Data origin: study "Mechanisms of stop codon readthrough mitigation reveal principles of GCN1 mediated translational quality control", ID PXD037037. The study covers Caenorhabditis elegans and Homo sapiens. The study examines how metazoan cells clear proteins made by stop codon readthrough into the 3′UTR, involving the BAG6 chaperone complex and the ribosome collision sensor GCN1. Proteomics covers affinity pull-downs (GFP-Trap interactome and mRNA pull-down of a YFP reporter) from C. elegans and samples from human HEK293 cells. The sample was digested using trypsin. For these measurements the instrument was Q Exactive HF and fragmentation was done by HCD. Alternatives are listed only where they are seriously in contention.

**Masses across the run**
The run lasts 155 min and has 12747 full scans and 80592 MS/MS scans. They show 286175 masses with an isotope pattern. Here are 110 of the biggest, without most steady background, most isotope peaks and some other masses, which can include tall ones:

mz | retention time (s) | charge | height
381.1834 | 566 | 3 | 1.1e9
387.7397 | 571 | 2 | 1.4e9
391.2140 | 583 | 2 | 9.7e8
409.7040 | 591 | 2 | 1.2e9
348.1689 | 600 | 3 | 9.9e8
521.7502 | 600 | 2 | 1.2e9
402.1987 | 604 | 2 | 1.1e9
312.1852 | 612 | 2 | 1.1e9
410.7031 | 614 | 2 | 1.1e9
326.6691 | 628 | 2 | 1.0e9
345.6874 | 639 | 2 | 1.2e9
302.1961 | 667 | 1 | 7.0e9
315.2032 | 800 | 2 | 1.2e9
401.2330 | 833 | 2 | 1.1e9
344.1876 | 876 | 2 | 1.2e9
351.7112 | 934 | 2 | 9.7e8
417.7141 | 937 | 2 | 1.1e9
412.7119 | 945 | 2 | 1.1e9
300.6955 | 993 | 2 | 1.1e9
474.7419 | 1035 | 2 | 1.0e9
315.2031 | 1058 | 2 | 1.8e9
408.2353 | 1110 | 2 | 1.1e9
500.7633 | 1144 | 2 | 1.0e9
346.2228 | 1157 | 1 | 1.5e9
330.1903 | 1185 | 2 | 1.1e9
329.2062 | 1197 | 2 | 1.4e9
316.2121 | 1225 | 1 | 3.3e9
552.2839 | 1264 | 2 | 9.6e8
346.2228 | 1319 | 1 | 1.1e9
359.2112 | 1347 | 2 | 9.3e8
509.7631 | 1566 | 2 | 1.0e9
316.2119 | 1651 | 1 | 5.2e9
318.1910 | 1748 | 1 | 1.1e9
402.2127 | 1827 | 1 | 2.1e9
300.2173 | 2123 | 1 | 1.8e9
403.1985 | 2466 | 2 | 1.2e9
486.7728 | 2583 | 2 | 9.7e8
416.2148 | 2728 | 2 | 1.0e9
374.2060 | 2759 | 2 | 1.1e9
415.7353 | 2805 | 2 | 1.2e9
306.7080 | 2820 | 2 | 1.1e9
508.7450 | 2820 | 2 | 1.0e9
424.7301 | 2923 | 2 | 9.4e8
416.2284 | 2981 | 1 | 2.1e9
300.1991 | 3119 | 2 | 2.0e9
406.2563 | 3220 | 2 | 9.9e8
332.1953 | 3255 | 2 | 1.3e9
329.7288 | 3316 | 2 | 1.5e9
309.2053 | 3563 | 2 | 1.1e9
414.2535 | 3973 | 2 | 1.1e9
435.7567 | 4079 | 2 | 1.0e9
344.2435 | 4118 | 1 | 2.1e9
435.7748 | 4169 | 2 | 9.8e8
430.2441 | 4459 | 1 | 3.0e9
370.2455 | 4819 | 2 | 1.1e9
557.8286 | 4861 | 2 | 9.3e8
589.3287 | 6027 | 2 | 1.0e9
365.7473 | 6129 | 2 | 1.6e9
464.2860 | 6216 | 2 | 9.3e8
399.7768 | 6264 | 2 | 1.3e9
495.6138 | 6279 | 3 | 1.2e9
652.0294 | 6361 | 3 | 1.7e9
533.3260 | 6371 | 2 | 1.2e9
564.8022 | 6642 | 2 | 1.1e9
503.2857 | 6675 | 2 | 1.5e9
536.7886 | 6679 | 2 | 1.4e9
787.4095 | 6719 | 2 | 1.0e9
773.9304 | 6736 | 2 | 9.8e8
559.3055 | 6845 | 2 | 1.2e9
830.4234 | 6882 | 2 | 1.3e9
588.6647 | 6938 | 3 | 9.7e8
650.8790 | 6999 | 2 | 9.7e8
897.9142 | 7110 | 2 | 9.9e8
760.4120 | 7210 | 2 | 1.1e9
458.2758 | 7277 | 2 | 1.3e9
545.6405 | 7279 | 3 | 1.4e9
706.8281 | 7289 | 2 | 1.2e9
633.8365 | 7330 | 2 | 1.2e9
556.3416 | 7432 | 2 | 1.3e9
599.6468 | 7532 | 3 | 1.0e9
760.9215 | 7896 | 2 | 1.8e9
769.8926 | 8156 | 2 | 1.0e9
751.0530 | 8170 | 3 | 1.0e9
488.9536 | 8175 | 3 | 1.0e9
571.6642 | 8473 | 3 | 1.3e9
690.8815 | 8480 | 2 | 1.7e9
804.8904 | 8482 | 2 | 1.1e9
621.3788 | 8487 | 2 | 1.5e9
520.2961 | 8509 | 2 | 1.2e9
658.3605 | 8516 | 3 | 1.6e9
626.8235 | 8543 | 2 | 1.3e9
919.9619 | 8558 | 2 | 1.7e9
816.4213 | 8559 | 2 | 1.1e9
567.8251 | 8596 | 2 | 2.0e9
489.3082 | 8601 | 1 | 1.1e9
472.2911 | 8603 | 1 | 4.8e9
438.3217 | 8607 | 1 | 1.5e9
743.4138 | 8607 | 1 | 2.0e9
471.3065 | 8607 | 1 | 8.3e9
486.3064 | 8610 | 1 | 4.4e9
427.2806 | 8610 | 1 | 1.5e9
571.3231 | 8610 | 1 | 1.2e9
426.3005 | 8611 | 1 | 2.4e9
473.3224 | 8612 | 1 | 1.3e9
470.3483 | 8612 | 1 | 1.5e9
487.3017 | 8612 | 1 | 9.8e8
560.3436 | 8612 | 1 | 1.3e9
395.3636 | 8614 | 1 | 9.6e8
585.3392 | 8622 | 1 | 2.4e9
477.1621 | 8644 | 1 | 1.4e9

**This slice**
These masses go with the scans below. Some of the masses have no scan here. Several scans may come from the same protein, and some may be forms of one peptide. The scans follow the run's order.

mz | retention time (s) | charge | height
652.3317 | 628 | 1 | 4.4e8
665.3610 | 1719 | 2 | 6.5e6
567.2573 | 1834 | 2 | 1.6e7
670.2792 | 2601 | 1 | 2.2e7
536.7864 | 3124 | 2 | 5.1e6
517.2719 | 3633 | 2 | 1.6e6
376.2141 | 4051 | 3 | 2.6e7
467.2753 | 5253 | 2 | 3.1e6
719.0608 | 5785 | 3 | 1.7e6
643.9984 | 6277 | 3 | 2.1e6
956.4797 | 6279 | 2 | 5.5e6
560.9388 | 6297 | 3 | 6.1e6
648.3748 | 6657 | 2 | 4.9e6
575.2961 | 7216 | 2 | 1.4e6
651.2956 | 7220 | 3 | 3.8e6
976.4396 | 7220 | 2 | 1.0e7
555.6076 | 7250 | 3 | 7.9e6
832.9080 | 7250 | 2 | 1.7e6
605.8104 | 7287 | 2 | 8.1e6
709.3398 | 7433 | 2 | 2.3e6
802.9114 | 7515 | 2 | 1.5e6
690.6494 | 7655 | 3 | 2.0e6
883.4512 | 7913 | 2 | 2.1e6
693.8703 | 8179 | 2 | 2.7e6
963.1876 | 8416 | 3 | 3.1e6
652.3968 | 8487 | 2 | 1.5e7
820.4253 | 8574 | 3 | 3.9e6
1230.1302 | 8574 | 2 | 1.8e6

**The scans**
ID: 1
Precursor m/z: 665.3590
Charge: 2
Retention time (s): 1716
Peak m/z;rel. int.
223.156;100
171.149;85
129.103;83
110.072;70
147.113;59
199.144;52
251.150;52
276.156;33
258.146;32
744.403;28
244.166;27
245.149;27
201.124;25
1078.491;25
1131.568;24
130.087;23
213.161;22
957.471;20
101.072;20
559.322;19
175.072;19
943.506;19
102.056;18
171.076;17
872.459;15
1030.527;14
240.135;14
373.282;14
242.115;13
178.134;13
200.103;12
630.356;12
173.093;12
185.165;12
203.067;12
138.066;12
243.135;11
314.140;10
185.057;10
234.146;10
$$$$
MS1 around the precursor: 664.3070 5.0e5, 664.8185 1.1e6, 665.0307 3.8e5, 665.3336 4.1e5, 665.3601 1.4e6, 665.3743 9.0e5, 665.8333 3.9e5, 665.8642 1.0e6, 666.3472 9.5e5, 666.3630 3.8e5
Assignments: 147.113 (y1) | 559.322 (y5) | 630.356 (y6) | 744.403 (y7) | 872.459 (y8) | 943.506 (y9) | 1030.527 (y10) | 1131.568 (y11) | 199.144 (b2) | 129.103 (y1-H2O) | 130.087 (y1-NH3) | 171.149 (a2) | 101.072 (imm(Q))
Assignment: VVTSAQNANAQVK
Confidence in the match: very strong
Source protein: NADH dehydrogenase [ubiquinone] flavoprotein 1, mitochondrial (nuo-1, Q17880)

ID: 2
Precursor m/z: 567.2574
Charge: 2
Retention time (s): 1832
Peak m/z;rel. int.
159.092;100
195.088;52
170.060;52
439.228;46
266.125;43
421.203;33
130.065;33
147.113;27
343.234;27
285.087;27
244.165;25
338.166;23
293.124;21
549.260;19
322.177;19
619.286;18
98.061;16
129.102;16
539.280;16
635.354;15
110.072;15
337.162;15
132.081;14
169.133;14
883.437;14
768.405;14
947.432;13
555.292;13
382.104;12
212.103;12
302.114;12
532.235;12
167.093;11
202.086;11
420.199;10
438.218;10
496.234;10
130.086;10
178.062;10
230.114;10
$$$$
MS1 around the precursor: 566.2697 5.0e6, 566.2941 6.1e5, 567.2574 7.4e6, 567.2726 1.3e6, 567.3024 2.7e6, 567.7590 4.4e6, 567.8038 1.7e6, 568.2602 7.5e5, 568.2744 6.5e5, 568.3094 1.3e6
Assignments: 147.113 (y1) | 244.165 (y2) | 619.286 (y5) | 947.432 (y8) | 302.114 (b2) | 129.102 (y1-H2O) | 130.086 (y1-NH3) | 555.292 (y5-CH4SO) | 768.405 (y7-CH4SO) | 159.092 (imm(W))
Assignment: WDNVNNM[Oxidation]PK
Confidence in the match: very strong
Source protein: LiPid Depleted (lpd-9, Q22641)

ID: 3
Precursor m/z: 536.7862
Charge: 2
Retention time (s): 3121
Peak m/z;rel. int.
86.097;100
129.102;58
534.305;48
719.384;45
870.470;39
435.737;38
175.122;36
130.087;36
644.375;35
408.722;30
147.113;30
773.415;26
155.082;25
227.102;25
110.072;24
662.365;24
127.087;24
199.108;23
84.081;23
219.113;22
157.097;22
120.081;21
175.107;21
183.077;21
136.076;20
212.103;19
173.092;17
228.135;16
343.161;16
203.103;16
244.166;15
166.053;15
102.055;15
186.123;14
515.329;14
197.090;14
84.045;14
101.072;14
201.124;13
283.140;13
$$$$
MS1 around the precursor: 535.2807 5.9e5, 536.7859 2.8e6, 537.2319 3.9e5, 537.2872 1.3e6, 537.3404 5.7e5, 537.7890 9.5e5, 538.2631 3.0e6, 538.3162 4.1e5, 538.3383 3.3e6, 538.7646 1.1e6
Assignments: 175.122 (y1) | 515.329 (y4) | 644.375 (y5) | 773.415 (y6) | 870.470 (y7) | 435.737 (y7²⁺) | 203.103 (b2) | 175.107 (a2) | 84.045 (imm(E-H2O)) | 86.097 (imm(L/I)) | 101.072 (imm(Q)) | 102.055 (imm(E))
Assignment: TTPEEVIQR
Confidence in the match: very strong
Source protein: Delta(9)-fatty-acid desaturase fat-5 (fat-5, G5ED44)

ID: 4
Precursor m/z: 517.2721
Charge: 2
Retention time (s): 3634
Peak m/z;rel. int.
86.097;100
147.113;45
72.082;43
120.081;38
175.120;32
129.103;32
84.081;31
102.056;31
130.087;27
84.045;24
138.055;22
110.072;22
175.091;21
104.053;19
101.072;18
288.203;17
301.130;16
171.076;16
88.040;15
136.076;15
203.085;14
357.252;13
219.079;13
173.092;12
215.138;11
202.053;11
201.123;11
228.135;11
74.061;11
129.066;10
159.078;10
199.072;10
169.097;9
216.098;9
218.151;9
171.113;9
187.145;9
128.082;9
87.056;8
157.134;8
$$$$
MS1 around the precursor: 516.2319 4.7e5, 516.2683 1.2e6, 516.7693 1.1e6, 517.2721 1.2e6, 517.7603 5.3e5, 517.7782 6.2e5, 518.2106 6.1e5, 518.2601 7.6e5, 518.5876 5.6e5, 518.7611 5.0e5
Assignments: 147.113 (y1) | 218.151 (y2) | 203.085 (b2) | 129.103 (y1-H2O) | 130.087 (y1-NH3) | 201.123 (y2-NH3) | 175.091 (a2) | 72.082 (imm(V)) | 74.061 (imm(T)) | 84.081 (imm(K-NH3)) | 86.097 (imm(L/I)) | 87.056 (imm(N)) | 88.040 (imm(D)) | 104.053 (imm(M))
Assignment: MALDTNAVAK
Confidence in the match: strong
Source protein: CPG4 domain-containing protein (C50F4.8, Q18743)

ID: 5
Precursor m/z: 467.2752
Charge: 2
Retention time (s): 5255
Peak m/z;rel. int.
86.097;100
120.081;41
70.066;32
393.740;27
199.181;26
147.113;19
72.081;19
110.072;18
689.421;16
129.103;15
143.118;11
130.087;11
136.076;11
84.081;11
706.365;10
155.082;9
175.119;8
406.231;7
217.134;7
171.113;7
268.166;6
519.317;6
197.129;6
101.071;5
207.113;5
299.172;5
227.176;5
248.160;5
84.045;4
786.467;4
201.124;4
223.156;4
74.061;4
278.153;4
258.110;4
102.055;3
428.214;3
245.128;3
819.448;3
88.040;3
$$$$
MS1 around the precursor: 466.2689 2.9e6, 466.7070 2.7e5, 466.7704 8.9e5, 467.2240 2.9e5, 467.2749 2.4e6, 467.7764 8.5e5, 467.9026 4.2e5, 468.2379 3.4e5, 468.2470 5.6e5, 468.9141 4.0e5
Assignments: 147.113 (y1) | 248.160 (y2) | 406.231 (y4) | 519.317 (y5) | 689.421 (y7) | 786.467 (y8) | 393.740 (y8²⁺) | 245.128 (b2) | 129.103 (y1-H2O) | 130.087 (y1-NH3) | 217.134 (a2) | 143.118 (GI-CO internal) | 155.082 (PG internal) | 171.113 (GI internal) | 199.181 (II-CO internal) | 201.124 (IS internal) | 227.176 (II internal) | 268.166 (PGI internal) | 70.066 (imm(P)) | 74.061 (imm(T)) | 84.081 (imm(K-NH3)) | 86.097 (imm(L/I)) | 120.081 (imm(F))
Assignment: FPGIISATK
Confidence in the match: very strong
Source protein: L-threonine 3-dehydrogenase, mitochondrial (CELE_F08F3.4, Q22945)

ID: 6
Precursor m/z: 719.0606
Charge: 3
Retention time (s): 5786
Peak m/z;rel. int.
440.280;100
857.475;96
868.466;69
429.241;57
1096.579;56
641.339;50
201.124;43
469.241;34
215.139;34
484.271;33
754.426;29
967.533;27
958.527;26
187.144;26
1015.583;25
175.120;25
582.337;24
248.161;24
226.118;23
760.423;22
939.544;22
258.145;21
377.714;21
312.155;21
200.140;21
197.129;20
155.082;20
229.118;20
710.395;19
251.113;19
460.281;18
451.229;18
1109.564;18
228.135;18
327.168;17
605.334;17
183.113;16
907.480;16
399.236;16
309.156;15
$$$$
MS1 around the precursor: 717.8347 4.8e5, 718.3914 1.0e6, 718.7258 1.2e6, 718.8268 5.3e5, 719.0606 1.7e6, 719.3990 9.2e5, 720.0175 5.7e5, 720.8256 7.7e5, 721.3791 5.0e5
Assignments: 460.281 (y4) | 760.423 (y8) | 857.475 (y9) | 429.241 (y9²⁺) | 958.527 (y10) | 399.236 (b3) | 641.339 (b5) | 754.426 (b6) | 377.714 (b6²⁺) | 868.466 (b7) | 967.533 (b8) | 484.271 (b8²⁺) | 1096.579 (b9) | 258.145 (y2-H2O) | 939.544 (a8) | 155.082 (PG internal) | 183.113 (VT-H2O internal) | 200.140 (NL-CO internal) | 201.124 (VT internal) | 226.118 (PGA internal) | 228.135 (NL internal) | 229.118 (VE internal) | 327.168 (TPGA internal) | 469.241 (PGATAA internal)
Assignment: RIEQNLNVEVTPGATAAIEK picked at isotope +2
Confidence in the match: very strong
Source protein: Cysteine and histidine-rich domain-containing protein 1 (chp-1, G5EEI8)

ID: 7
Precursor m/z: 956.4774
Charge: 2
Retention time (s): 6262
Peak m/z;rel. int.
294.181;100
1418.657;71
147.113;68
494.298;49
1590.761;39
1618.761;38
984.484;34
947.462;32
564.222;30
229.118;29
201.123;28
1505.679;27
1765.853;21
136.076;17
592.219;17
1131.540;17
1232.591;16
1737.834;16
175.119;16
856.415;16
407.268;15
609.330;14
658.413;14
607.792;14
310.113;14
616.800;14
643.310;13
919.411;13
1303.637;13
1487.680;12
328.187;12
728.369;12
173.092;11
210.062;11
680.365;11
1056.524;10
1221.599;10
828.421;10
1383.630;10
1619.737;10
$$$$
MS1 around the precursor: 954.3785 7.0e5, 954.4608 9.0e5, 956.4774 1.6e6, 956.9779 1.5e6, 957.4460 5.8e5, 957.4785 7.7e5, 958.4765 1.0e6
Assignments: 147.113 (y1) | 294.181 (y2) | 407.268 (y3) | 494.298 (y4) | 609.330 (y5) | 680.365 (y6) | 1056.524 (y9) | 728.369 (y12²⁺) | 229.118 (b2) | 328.187 (b3) | 856.415 (b7) | 984.484 (b8) | 1131.540 (b9) | 1232.591 (b10) | 616.800 (b10²⁺) | 1303.637 (b11) | 1418.657 (b12) | 1505.679 (b13) | 1618.761 (b14) | 1765.853 (b15) | 607.792 (b10-H2O²⁺) | 643.310 (b11-H2O²⁺) | 1487.680 (b13-H2O) | 201.123 (a2) | 828.421 (a7) | 947.462 (prec-H2O²⁺) | 173.092 (TA internal)
Assignment: EVVERNEQFTADSLFK
Confidence in the match: very strong
Source protein: Peroxiredoxin-like 2A (CELE_R53.5, Q22020)

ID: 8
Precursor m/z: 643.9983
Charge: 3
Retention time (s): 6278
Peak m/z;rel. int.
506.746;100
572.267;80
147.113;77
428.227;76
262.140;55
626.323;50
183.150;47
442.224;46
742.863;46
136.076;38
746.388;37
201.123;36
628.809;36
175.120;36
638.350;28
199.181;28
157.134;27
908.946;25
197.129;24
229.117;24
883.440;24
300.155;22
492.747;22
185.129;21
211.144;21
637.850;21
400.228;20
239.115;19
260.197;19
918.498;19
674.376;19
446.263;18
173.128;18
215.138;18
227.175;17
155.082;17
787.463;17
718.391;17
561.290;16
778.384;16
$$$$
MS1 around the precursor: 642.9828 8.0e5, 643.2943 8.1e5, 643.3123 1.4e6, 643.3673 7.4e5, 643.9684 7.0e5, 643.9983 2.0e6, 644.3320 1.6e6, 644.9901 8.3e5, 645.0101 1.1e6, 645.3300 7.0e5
Assignments: 147.113 (y1) | 262.140 (y2) | 446.263 (y4) | 561.290 (y5) | 674.376 (y6) | 787.463 (y7) | 918.498 (y8) | 908.946 (y15²⁺) | 201.123 (b2) | 746.388 (b6) | 883.440 (b7) | 442.224 (b7²⁺) | 506.746 (b8²⁺) | 572.267 (b9²⁺) | 628.809 (b10²⁺) | 742.863 (b12²⁺) | 778.384 (b13²⁺) | 173.128 (a2) | 718.391 (a6) | 157.134 (AI-CO internal) | 185.129 (AI internal) | 199.181 (LL-CO internal) | 227.175 (LL internal) | 229.117 (LD internal) | 300.155 (LDA internal) | 136.076 (imm(Y))
Assignment: ISERPYHEMLLDAIDK
Confidence in the match: very strong
Source protein: 4-coumarate--CoA ligase (acs-14, Q19339)

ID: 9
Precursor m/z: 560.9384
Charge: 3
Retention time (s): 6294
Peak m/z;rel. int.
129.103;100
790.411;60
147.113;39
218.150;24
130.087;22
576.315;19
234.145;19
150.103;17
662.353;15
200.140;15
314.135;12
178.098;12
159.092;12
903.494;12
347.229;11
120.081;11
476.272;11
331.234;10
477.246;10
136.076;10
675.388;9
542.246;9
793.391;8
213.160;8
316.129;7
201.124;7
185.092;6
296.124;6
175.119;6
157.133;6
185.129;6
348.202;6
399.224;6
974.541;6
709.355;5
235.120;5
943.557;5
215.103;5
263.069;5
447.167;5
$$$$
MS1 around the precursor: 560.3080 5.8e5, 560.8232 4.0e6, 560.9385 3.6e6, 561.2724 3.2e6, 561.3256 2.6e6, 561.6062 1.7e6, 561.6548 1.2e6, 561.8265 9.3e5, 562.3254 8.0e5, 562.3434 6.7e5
Assignments: 147.113 (y1) | 234.145 (y2) | 347.229 (y3) | 476.272 (y4) | 662.353 (y5) | 793.391 (y6) | 200.140 (b2) | 129.103 (y1-H2O) | 130.087 (y1-NH3) | 296.124 (PSE-H2O internal) | 314.135 (PSE internal) | 447.167 (MWE internal) | 542.246 (PSEID internal) | 159.092 (imm(W))
Assignment: AKPSEIDM[Oxidation]MWELSK
Confidence in the match: strong
Close rivals: AKPSEIDMM[Oxidation]WELSK [very weak]
Source protein: NADH dehydrogenase [ubiquinone] flavoprotein 1, mitochondrial (nuo-1, Q17880)

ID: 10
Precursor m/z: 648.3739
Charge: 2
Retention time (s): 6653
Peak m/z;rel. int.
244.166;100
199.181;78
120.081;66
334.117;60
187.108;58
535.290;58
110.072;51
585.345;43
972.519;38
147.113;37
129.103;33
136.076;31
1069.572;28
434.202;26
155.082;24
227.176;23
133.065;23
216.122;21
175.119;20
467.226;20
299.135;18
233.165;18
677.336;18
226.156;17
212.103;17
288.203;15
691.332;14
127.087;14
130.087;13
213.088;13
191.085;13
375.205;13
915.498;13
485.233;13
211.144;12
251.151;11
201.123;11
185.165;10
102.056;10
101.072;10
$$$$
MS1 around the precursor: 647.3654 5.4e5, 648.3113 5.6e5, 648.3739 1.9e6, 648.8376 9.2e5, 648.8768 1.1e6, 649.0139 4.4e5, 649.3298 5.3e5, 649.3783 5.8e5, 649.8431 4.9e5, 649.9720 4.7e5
Assignments: 147.113 (y1) | 244.166 (y2) | 375.205 (y3) | 585.345 (y5) | 915.498 (y9) | 972.519 (y10) | 1069.572 (y11) | 535.290 (y11²⁺) | 227.176 (b2) | 129.103 (y1-H2O) | 130.087 (y1-NH3) | 226.156 (y2-H2O) | 199.181 (a2) | 212.103 (PGG internal) | 299.135 (PGGS internal) | 485.233 (PGGSSV internal)
Assignment: IIPGGSSVPLMPK
Confidence in the match: very strong
Source protein: NADH dehydrogenase [ubiquinone] flavoprotein 1, mitochondrial (nuo-1, Q17880)

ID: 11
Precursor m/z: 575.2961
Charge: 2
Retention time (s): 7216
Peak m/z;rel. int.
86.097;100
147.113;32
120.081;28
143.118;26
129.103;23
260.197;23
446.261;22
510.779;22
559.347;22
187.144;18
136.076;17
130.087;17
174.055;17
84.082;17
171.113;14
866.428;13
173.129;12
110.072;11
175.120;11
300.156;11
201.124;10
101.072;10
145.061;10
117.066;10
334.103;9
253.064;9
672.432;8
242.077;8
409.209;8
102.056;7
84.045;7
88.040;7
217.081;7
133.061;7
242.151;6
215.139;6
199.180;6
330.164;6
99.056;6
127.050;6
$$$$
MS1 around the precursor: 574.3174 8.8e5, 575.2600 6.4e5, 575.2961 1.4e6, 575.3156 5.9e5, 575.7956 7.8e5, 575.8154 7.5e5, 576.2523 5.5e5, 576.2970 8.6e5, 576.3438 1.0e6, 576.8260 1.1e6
Assignments: 147.113 (y1) | 260.197 (y2) | 446.261 (y4) | 559.347 (y5) | 672.432 (y6) | 145.061 (b2) | 129.103 (y1-H2O) | 130.087 (y1-NH3) | 127.050 (b2-H2O) | 242.077 (b3-H2O) | 117.066 (a2) | 143.118 (LG-CO internal) | 171.113 (LG internal) | 300.156 (LGE internal) | 334.103 (DW[Dioxidation] internal) | 84.045 (imm(E-H2O)) | 84.082 (imm(K-NH3)) | 86.097 (imm(L/I)) | 88.040 (imm(D)) | 102.056 (imm(E))
Assignment: GSDW[Dioxidation]ILGELK
Confidence in the match: strong
Source protein: NADH dehydrogenase [ubiquinone] flavoprotein 1, mitochondrial (nuo-1, Q17880)

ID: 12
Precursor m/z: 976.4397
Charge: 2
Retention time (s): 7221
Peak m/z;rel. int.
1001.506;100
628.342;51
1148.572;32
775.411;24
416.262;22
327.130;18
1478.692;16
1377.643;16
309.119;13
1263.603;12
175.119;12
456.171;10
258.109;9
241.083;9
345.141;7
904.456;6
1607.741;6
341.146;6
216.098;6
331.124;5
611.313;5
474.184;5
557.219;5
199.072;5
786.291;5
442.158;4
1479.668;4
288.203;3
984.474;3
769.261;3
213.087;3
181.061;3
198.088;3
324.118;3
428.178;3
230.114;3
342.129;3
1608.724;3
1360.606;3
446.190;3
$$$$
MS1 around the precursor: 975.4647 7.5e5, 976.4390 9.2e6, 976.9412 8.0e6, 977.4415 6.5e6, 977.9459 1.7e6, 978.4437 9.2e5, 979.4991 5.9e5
Assignments: 175.119 (y1) | 288.203 (y2) | 416.262 (y3) | 628.342 (y5) | 775.411 (y6) | 904.456 (y7) | 1001.506 (y8) | 1148.572 (y9) | 1263.603 (y10) | 1377.643 (y11) | 1478.692 (y12) | 1607.741 (y13) | 345.141 (b3) | 474.184 (b4) | 611.313 (y5-NH3) | 984.474 (y8-NH3) | 199.072 (b2-H2O) | 327.130 (b3-H2O) | 456.171 (b4-H2O) | 557.219 (b5-H2O) | 786.291 (b7-H2O) | 446.190 (a4) | 198.088 (SQ-H2O internal) | 213.087 (PD internal) | 216.098 (SQ internal) | 230.114 (QE-CO internal) | 258.109 (QE internal) | 331.124 (TND internal) | 341.146 (PDQ internal)
Assignment: ESQETNDFPEFPDQIR
Confidence in the match: very strong
Source protein: Ras-related protein Rab-7a (rab-7, Q23146)

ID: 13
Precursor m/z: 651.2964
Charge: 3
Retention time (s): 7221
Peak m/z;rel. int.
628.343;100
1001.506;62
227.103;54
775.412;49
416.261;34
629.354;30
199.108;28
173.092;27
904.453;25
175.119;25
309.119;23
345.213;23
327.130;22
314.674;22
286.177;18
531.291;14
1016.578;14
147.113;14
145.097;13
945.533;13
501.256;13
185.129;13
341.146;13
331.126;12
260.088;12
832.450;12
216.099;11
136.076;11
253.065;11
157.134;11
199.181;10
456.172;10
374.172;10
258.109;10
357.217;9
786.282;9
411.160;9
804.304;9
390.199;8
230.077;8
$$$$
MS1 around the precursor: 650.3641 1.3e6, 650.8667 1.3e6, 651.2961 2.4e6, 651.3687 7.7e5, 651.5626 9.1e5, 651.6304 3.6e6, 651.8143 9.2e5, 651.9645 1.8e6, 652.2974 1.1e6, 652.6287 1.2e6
Same neutral mass as scan 12, in a different charge state and at about the same time. The peaks in common include scan 12's y1, y3, y5, y6, y7 and y8.
Assignments: 175.119 (y1) | 416.261 (y3) | 531.291 (y4) | 628.343 (y5) | 314.674 (y5²⁺) | 775.412 (y6) | 904.453 (y7) | 1001.506 (y8) | 501.256 (y8²⁺) | 804.304 (b7) | 327.130 (b3-H2O) | 456.172 (b4-H2O) | 199.108 (PE-CO internal) | 216.099 (SQ internal) | 227.103 (PE internal) | 230.077 (ND internal) | 258.109 (QE internal) | 331.126 (TND internal) | 341.146 (PDQ internal) | 374.172 (FPE internal)
Assignment: ESQETNDFPEFPDQIR
Confidence in the match: very strong
Source protein: Ras-related protein Rab-7a (rab-7, Q23146)

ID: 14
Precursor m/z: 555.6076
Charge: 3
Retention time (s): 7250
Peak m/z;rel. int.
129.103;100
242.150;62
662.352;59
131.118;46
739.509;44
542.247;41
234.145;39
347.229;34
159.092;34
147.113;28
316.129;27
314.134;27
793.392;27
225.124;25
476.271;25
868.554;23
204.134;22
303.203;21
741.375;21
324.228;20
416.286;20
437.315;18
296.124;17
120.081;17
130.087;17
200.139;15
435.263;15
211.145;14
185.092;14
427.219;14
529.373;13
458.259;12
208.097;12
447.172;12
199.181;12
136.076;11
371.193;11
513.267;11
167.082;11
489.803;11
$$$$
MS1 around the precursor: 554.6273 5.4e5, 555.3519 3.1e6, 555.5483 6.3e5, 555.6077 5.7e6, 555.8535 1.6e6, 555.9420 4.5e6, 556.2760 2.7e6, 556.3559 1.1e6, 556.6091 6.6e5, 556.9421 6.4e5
Relative to scan 9, the neutral mass is about 15.99 Da lighter. Recurring here: scan 9's b2, y1, y2, y3, y4, y5 and y6.
Assignments: 147.113 (y1) | 234.145 (y2) | 347.229 (y3) | 476.271 (y4) | 662.352 (y5) | 793.392 (y6) | 200.139 (b2) | 513.267 (b5) | 741.375 (b7) | 371.193 (b7²⁺) | 129.103 (y1-H2O) | 130.087 (y1-NH3) | 458.259 (y4-H2O) | 296.124 (PSE-H2O internal) | 314.134 (PSE internal) | 427.219 (PSEI internal) | 447.172 (MWE internal) | 542.247 (PSEID internal) | 159.092 (imm(W))
Assignment: AKPSEIDMMWELSK
Confidence in the match: very strong
Source protein: NADH dehydrogenase [ubiquinone] flavoprotein 1, mitochondrial (nuo-1, Q17880)
Likely also present: LQEPLLLVGK, 2+, precursor 555.35. Ions: 204.134 (y2) | 242.150 (b2) | 303.203 (y3) | 416.286 (y4) | 529.373 (y5) | 739.509 (y7) | 868.554 (y8)

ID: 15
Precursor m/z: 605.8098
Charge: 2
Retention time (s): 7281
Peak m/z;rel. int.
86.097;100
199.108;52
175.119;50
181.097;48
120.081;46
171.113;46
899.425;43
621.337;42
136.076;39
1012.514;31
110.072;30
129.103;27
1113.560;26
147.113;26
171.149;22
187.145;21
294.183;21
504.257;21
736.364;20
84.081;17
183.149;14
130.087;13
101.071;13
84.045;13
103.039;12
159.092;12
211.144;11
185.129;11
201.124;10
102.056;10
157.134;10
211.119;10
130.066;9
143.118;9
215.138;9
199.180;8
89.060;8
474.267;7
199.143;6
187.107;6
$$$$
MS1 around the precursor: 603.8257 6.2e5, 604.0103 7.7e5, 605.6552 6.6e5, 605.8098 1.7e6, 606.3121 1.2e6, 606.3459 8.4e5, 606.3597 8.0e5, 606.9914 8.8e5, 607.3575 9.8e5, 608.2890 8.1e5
Assignments: 175.119 (y1) | 474.267 (y4) | 621.337 (y5) | 736.364 (y6) | 899.425 (y7) | 1012.514 (y8) | 1113.560 (y9) | 199.108 (b2) | 181.097 (b2-H2O) | 294.183 (b3-H2O) | 171.113 (a2) | 157.134 (AI-CO internal) | 185.129 (AI internal) | 187.145 (TI-CO internal) | 215.138 (TI internal) | 86.097 (imm(L/I)) | 120.081 (imm(F)) | 136.076 (imm(Y))
Assignment: PTIYDFAIDR
Confidence in the match: very strong
Source protein: Small ribosomal subunit protein mS26 (mrps-26, Q95QS3)

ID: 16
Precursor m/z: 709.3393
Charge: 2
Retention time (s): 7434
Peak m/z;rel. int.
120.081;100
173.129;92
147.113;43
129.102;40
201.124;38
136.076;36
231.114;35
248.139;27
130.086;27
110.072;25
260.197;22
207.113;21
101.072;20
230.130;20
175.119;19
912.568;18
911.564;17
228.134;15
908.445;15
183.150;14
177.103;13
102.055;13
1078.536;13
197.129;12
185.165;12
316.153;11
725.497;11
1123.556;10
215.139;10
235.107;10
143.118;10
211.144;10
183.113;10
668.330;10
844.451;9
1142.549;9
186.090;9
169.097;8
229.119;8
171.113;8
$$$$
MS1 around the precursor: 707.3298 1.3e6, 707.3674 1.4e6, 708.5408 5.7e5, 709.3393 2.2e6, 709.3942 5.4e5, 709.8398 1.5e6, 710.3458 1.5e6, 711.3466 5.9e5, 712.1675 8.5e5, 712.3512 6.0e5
Assignments: 147.113 (y1) | 260.197 (y2) | 908.445 (y8) | 1142.549 (y10) | 129.102 (y1-H2O) | 130.086 (y1-NH3) | 1078.536 (y10-CH4SO) | 101.072 (a1) | 248.139 (a2) | 120.081 (imm(F))
Assignment: QFSFDDTM[Oxidation]GILK
Confidence in the match: strong
Source protein: D-2-hydroxyglutarate dehydrogenase, mitochondrial (dhgd-1, G5EE46)

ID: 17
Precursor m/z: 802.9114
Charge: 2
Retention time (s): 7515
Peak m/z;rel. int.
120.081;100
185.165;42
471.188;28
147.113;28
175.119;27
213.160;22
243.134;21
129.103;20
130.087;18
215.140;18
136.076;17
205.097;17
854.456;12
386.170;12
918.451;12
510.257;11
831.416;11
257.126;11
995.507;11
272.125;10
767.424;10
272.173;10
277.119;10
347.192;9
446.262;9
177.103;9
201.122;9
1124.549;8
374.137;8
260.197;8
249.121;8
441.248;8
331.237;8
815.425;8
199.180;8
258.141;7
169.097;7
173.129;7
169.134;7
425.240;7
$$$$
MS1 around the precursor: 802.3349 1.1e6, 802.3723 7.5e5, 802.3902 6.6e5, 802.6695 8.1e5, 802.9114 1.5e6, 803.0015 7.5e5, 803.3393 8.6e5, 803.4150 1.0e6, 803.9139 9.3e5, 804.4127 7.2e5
Assignments: 175.119 (y1) | 831.416 (y7) | 918.451 (y8) | 243.134 (b2) | 425.240 (b4-H2O) | 215.140 (a2)
Assignment: ELLSMLSPANM[Oxidation]QVR
Confidence in the match: strong
Source protein: Insulin-degrading enzyme (CELE_F44E7.4, O16249)
Likely also present: FGFEEGSVELYAEK, 2+, precursor 802.88. Ions: 147.113 (y1) | 205.097 (b2) | 347.192 (y3) | 510.257 (y4) | 995.507 (y9) | 1124.549 (y10)

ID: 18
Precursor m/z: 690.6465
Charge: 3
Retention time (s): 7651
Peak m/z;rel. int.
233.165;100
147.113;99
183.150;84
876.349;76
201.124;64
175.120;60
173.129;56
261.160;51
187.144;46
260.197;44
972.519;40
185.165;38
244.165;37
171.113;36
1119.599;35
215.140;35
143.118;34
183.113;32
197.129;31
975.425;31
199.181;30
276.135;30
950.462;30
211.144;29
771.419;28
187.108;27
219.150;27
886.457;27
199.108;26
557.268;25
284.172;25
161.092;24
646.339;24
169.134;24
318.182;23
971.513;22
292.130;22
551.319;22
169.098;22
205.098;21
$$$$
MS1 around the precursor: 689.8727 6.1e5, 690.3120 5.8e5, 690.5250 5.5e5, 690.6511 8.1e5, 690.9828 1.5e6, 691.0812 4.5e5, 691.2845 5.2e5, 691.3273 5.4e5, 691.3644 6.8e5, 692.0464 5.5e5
Assignments: none
Assignment: unassigned

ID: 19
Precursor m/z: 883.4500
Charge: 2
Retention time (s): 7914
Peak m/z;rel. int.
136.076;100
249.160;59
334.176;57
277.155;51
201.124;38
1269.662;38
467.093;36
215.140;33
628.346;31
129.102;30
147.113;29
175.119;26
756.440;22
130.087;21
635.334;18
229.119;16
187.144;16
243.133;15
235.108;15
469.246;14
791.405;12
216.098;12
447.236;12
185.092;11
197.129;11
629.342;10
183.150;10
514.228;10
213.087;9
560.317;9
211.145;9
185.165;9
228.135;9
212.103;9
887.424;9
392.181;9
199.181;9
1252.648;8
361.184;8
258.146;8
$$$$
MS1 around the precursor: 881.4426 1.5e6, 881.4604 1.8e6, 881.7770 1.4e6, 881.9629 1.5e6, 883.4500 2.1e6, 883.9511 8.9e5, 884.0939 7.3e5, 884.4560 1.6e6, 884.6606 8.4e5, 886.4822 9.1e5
Assignments: 147.113 (y1) | 447.236 (y3) | 560.317 (y4) | 756.440 (y6) | 1269.662 (y11) | 635.334 (y11²⁺) | 277.155 (b2) | 334.176 (b3) | 129.102 (y1-H2O) | 130.087 (y1-NH3) | 249.160 (a2) | 185.092 (PS internal) | 197.129 (PV internal) | 212.103 (NP internal) | 216.098 (SQ internal) | 228.135 (LN internal) | 514.228 (PSSQN internal) | 136.076 (imm(Y))
Assignment: YLGYPSSQNPVLNWK
Confidence in the match: very strong
Source protein: alpha-glucosidase (atgp-1, Q9XVU3)

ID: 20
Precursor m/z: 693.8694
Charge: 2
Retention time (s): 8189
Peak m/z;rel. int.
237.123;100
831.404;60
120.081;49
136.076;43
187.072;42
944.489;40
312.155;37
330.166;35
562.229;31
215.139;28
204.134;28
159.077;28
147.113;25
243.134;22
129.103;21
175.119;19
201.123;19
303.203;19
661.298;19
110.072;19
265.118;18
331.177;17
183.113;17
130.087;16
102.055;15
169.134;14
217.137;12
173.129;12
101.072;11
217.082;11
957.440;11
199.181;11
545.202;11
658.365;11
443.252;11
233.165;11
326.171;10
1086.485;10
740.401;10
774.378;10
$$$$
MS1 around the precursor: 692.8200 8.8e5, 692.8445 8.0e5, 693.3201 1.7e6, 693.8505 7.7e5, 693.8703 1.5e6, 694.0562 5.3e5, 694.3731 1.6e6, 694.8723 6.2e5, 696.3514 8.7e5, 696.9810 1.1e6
Assignments: none
Assignment: no confident match

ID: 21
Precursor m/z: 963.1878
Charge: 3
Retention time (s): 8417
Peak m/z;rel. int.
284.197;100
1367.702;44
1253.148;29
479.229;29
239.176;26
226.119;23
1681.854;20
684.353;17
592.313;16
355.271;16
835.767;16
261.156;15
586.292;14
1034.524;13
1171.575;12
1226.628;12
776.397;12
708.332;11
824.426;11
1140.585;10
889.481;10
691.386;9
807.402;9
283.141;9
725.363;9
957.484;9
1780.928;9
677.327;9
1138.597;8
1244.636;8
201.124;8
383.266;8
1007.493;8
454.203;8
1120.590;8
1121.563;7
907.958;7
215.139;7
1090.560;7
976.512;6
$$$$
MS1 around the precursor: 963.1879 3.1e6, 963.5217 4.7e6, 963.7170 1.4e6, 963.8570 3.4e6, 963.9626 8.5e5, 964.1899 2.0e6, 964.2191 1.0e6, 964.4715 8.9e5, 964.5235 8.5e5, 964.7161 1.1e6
Assignments: 261.156 (y2) | 479.229 (y4) | 592.313 (y5) | 691.386 (y6) | 1034.524 (y9) | 1171.575 (y10) | 586.292 (y10²⁺) | 1367.702 (y12) | 684.353 (y12²⁺) | 1681.854 (y16) | 1780.928 (y17) | 1140.585 (y23²⁺) | 1253.148 (y25²⁺) | 284.197 (b3) | 383.266 (b4) | 1244.636 (y25-NH3²⁺) | 355.271 (a4) | 201.124 (SI internal) | 226.119 (PQ internal) | 283.141 (PQG internal) | 454.203 (PQGGN internal) | 677.327 (PVHDEV internal)
Assignment: LAVVPQGGNTGLVGGSIPVHDEVVISMNK
Confidence in the match: strong
Source protein: D-2-hydroxyglutarate dehydrogenase, mitochondrial (dhgd-1, G5EE46)

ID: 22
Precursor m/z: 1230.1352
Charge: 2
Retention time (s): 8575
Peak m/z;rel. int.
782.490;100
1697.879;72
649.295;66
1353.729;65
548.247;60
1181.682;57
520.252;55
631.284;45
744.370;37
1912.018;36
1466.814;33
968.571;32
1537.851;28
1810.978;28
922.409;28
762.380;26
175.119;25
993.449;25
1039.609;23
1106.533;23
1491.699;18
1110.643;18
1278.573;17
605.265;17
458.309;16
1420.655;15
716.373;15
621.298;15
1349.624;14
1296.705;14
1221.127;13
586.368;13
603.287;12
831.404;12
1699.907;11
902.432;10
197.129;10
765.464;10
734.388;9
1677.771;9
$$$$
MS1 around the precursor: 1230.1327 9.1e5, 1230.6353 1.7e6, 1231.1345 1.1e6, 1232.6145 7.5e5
Assignments: 175.119 (y1) | 458.309 (y4) | 586.368 (y5) | 782.490 (y7) | 968.571 (y8) | 1039.609 (y9) | 1110.643 (y10) | 1181.682 (y11) | 1296.705 (y12) | 1353.729 (y13) | 1466.814 (y14) | 1537.851 (y15) | 1697.879 (y16) | 1810.978 (y17) | 1912.018 (y18) | 548.247 (b5) | 649.295 (b6) | 762.380 (b7) | 922.409 (b8) | 993.449 (b9) | 1106.533 (b10) | 1278.573 (b12) | 1349.624 (b13) | 1420.655 (b14) | 1491.699 (b15) | 1677.771 (b16) | 765.464 (y7-NH3) | 631.284 (b6-H2O) | 744.370 (b7-H2O) | 197.129 (a2) | 520.252 (a5) | 621.298 (a6) | 734.388 (a7) | 1221.127 (prec-H2O²⁺)
Assignment: [Gln->pyro-Glu]-QIEGHTIC[Carbamidomethyl]ALGDAAAWPVQGLIR
Confidence in the match: very strong
Source protein: NADH dehydrogenase [ubiquinone] flavoprotein 1, mitochondrial (nuo-1, Q17880)

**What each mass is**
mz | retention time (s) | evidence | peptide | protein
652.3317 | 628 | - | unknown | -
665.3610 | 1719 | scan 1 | VVTSAQNANAQVK | nuo-1
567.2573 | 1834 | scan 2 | WDNVNNM[Oxidation]PK | lpd-9
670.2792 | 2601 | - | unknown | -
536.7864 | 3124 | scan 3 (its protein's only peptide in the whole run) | TTPEEVIQR | fat-5 (rests on one peptide)
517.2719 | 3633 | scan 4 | MALDTNAVAK | C50F4.8
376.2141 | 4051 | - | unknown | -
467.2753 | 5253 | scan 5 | FPGIISATK | L-threonine 3-dehydrogenase, mitochondrial (Q22945)
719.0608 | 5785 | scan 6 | RIEQNLNVEVTPGATAAIEK picked at isotope +2 | chp-1
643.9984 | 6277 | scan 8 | ISERPYHEMLLDAIDK | acs-14
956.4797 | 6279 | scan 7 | EVVERNEQFTADSLFK | Peroxiredoxin-like 2A (Q22020)
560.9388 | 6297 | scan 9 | AKPSEIDM[Oxidation]MWELSK (site uncertain) | nuo-1
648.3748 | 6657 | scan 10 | IIPGGSSVPLMPK | nuo-1
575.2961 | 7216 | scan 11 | GSDW[Dioxidation]ILGELK | nuo-1
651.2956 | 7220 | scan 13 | ESQETNDFPEFPDQIR | rab-7
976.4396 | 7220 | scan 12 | ESQETNDFPEFPDQIR | rab-7
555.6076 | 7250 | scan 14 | AKPSEIDMMWELSK | nuo-1
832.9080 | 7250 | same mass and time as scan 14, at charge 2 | AKPSEIDMMWELSK | nuo-1
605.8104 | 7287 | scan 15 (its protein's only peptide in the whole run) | PTIYDFAIDR | mrps-26 (rests on one peptide)
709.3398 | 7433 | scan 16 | QFSFDDTM[Oxidation]GILK | dhgd-1
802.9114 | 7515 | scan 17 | ELLSMLSPANM[Oxidation]QVR | Insulin-degrading enzyme (O16249)
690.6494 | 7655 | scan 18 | unknown | -
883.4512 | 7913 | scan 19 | YLGYPSSQNPVLNWK | atgp-1
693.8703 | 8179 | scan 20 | unknown | -
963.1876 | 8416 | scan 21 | LAVVPQGGNTGLVGGSIPVHDEVVISMNK | dhgd-1
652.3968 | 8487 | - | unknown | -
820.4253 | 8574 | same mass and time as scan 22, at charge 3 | [Gln->pyro-Glu]-QIEGHTIC[Carbamidomethyl]ALGDAAAWPVQGLIR | nuo-1
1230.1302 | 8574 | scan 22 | [Gln->pyro-Glu]-QIEGHTIC[Carbamidomethyl]ALGDAAAWPVQGLIR | nuo-1

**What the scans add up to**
- Scans 1, 9, 10, 11, 14 and 22: 5 peptides of NADH dehydrogenase [ubiquinone] flavoprotein 1, mitochondrial (nuo-1, Q17880). These scans cover residues 25-37, 83-92, 328-340 and 415-451 of its 479 residues.
- Scans 16 and 21: 2 peptides of D-2-hydroxyglutarate dehydrogenase, mitochondrial (dhgd-1, G5EE46). These scans cover residues 91-119 and 123-134 of its 487 residues.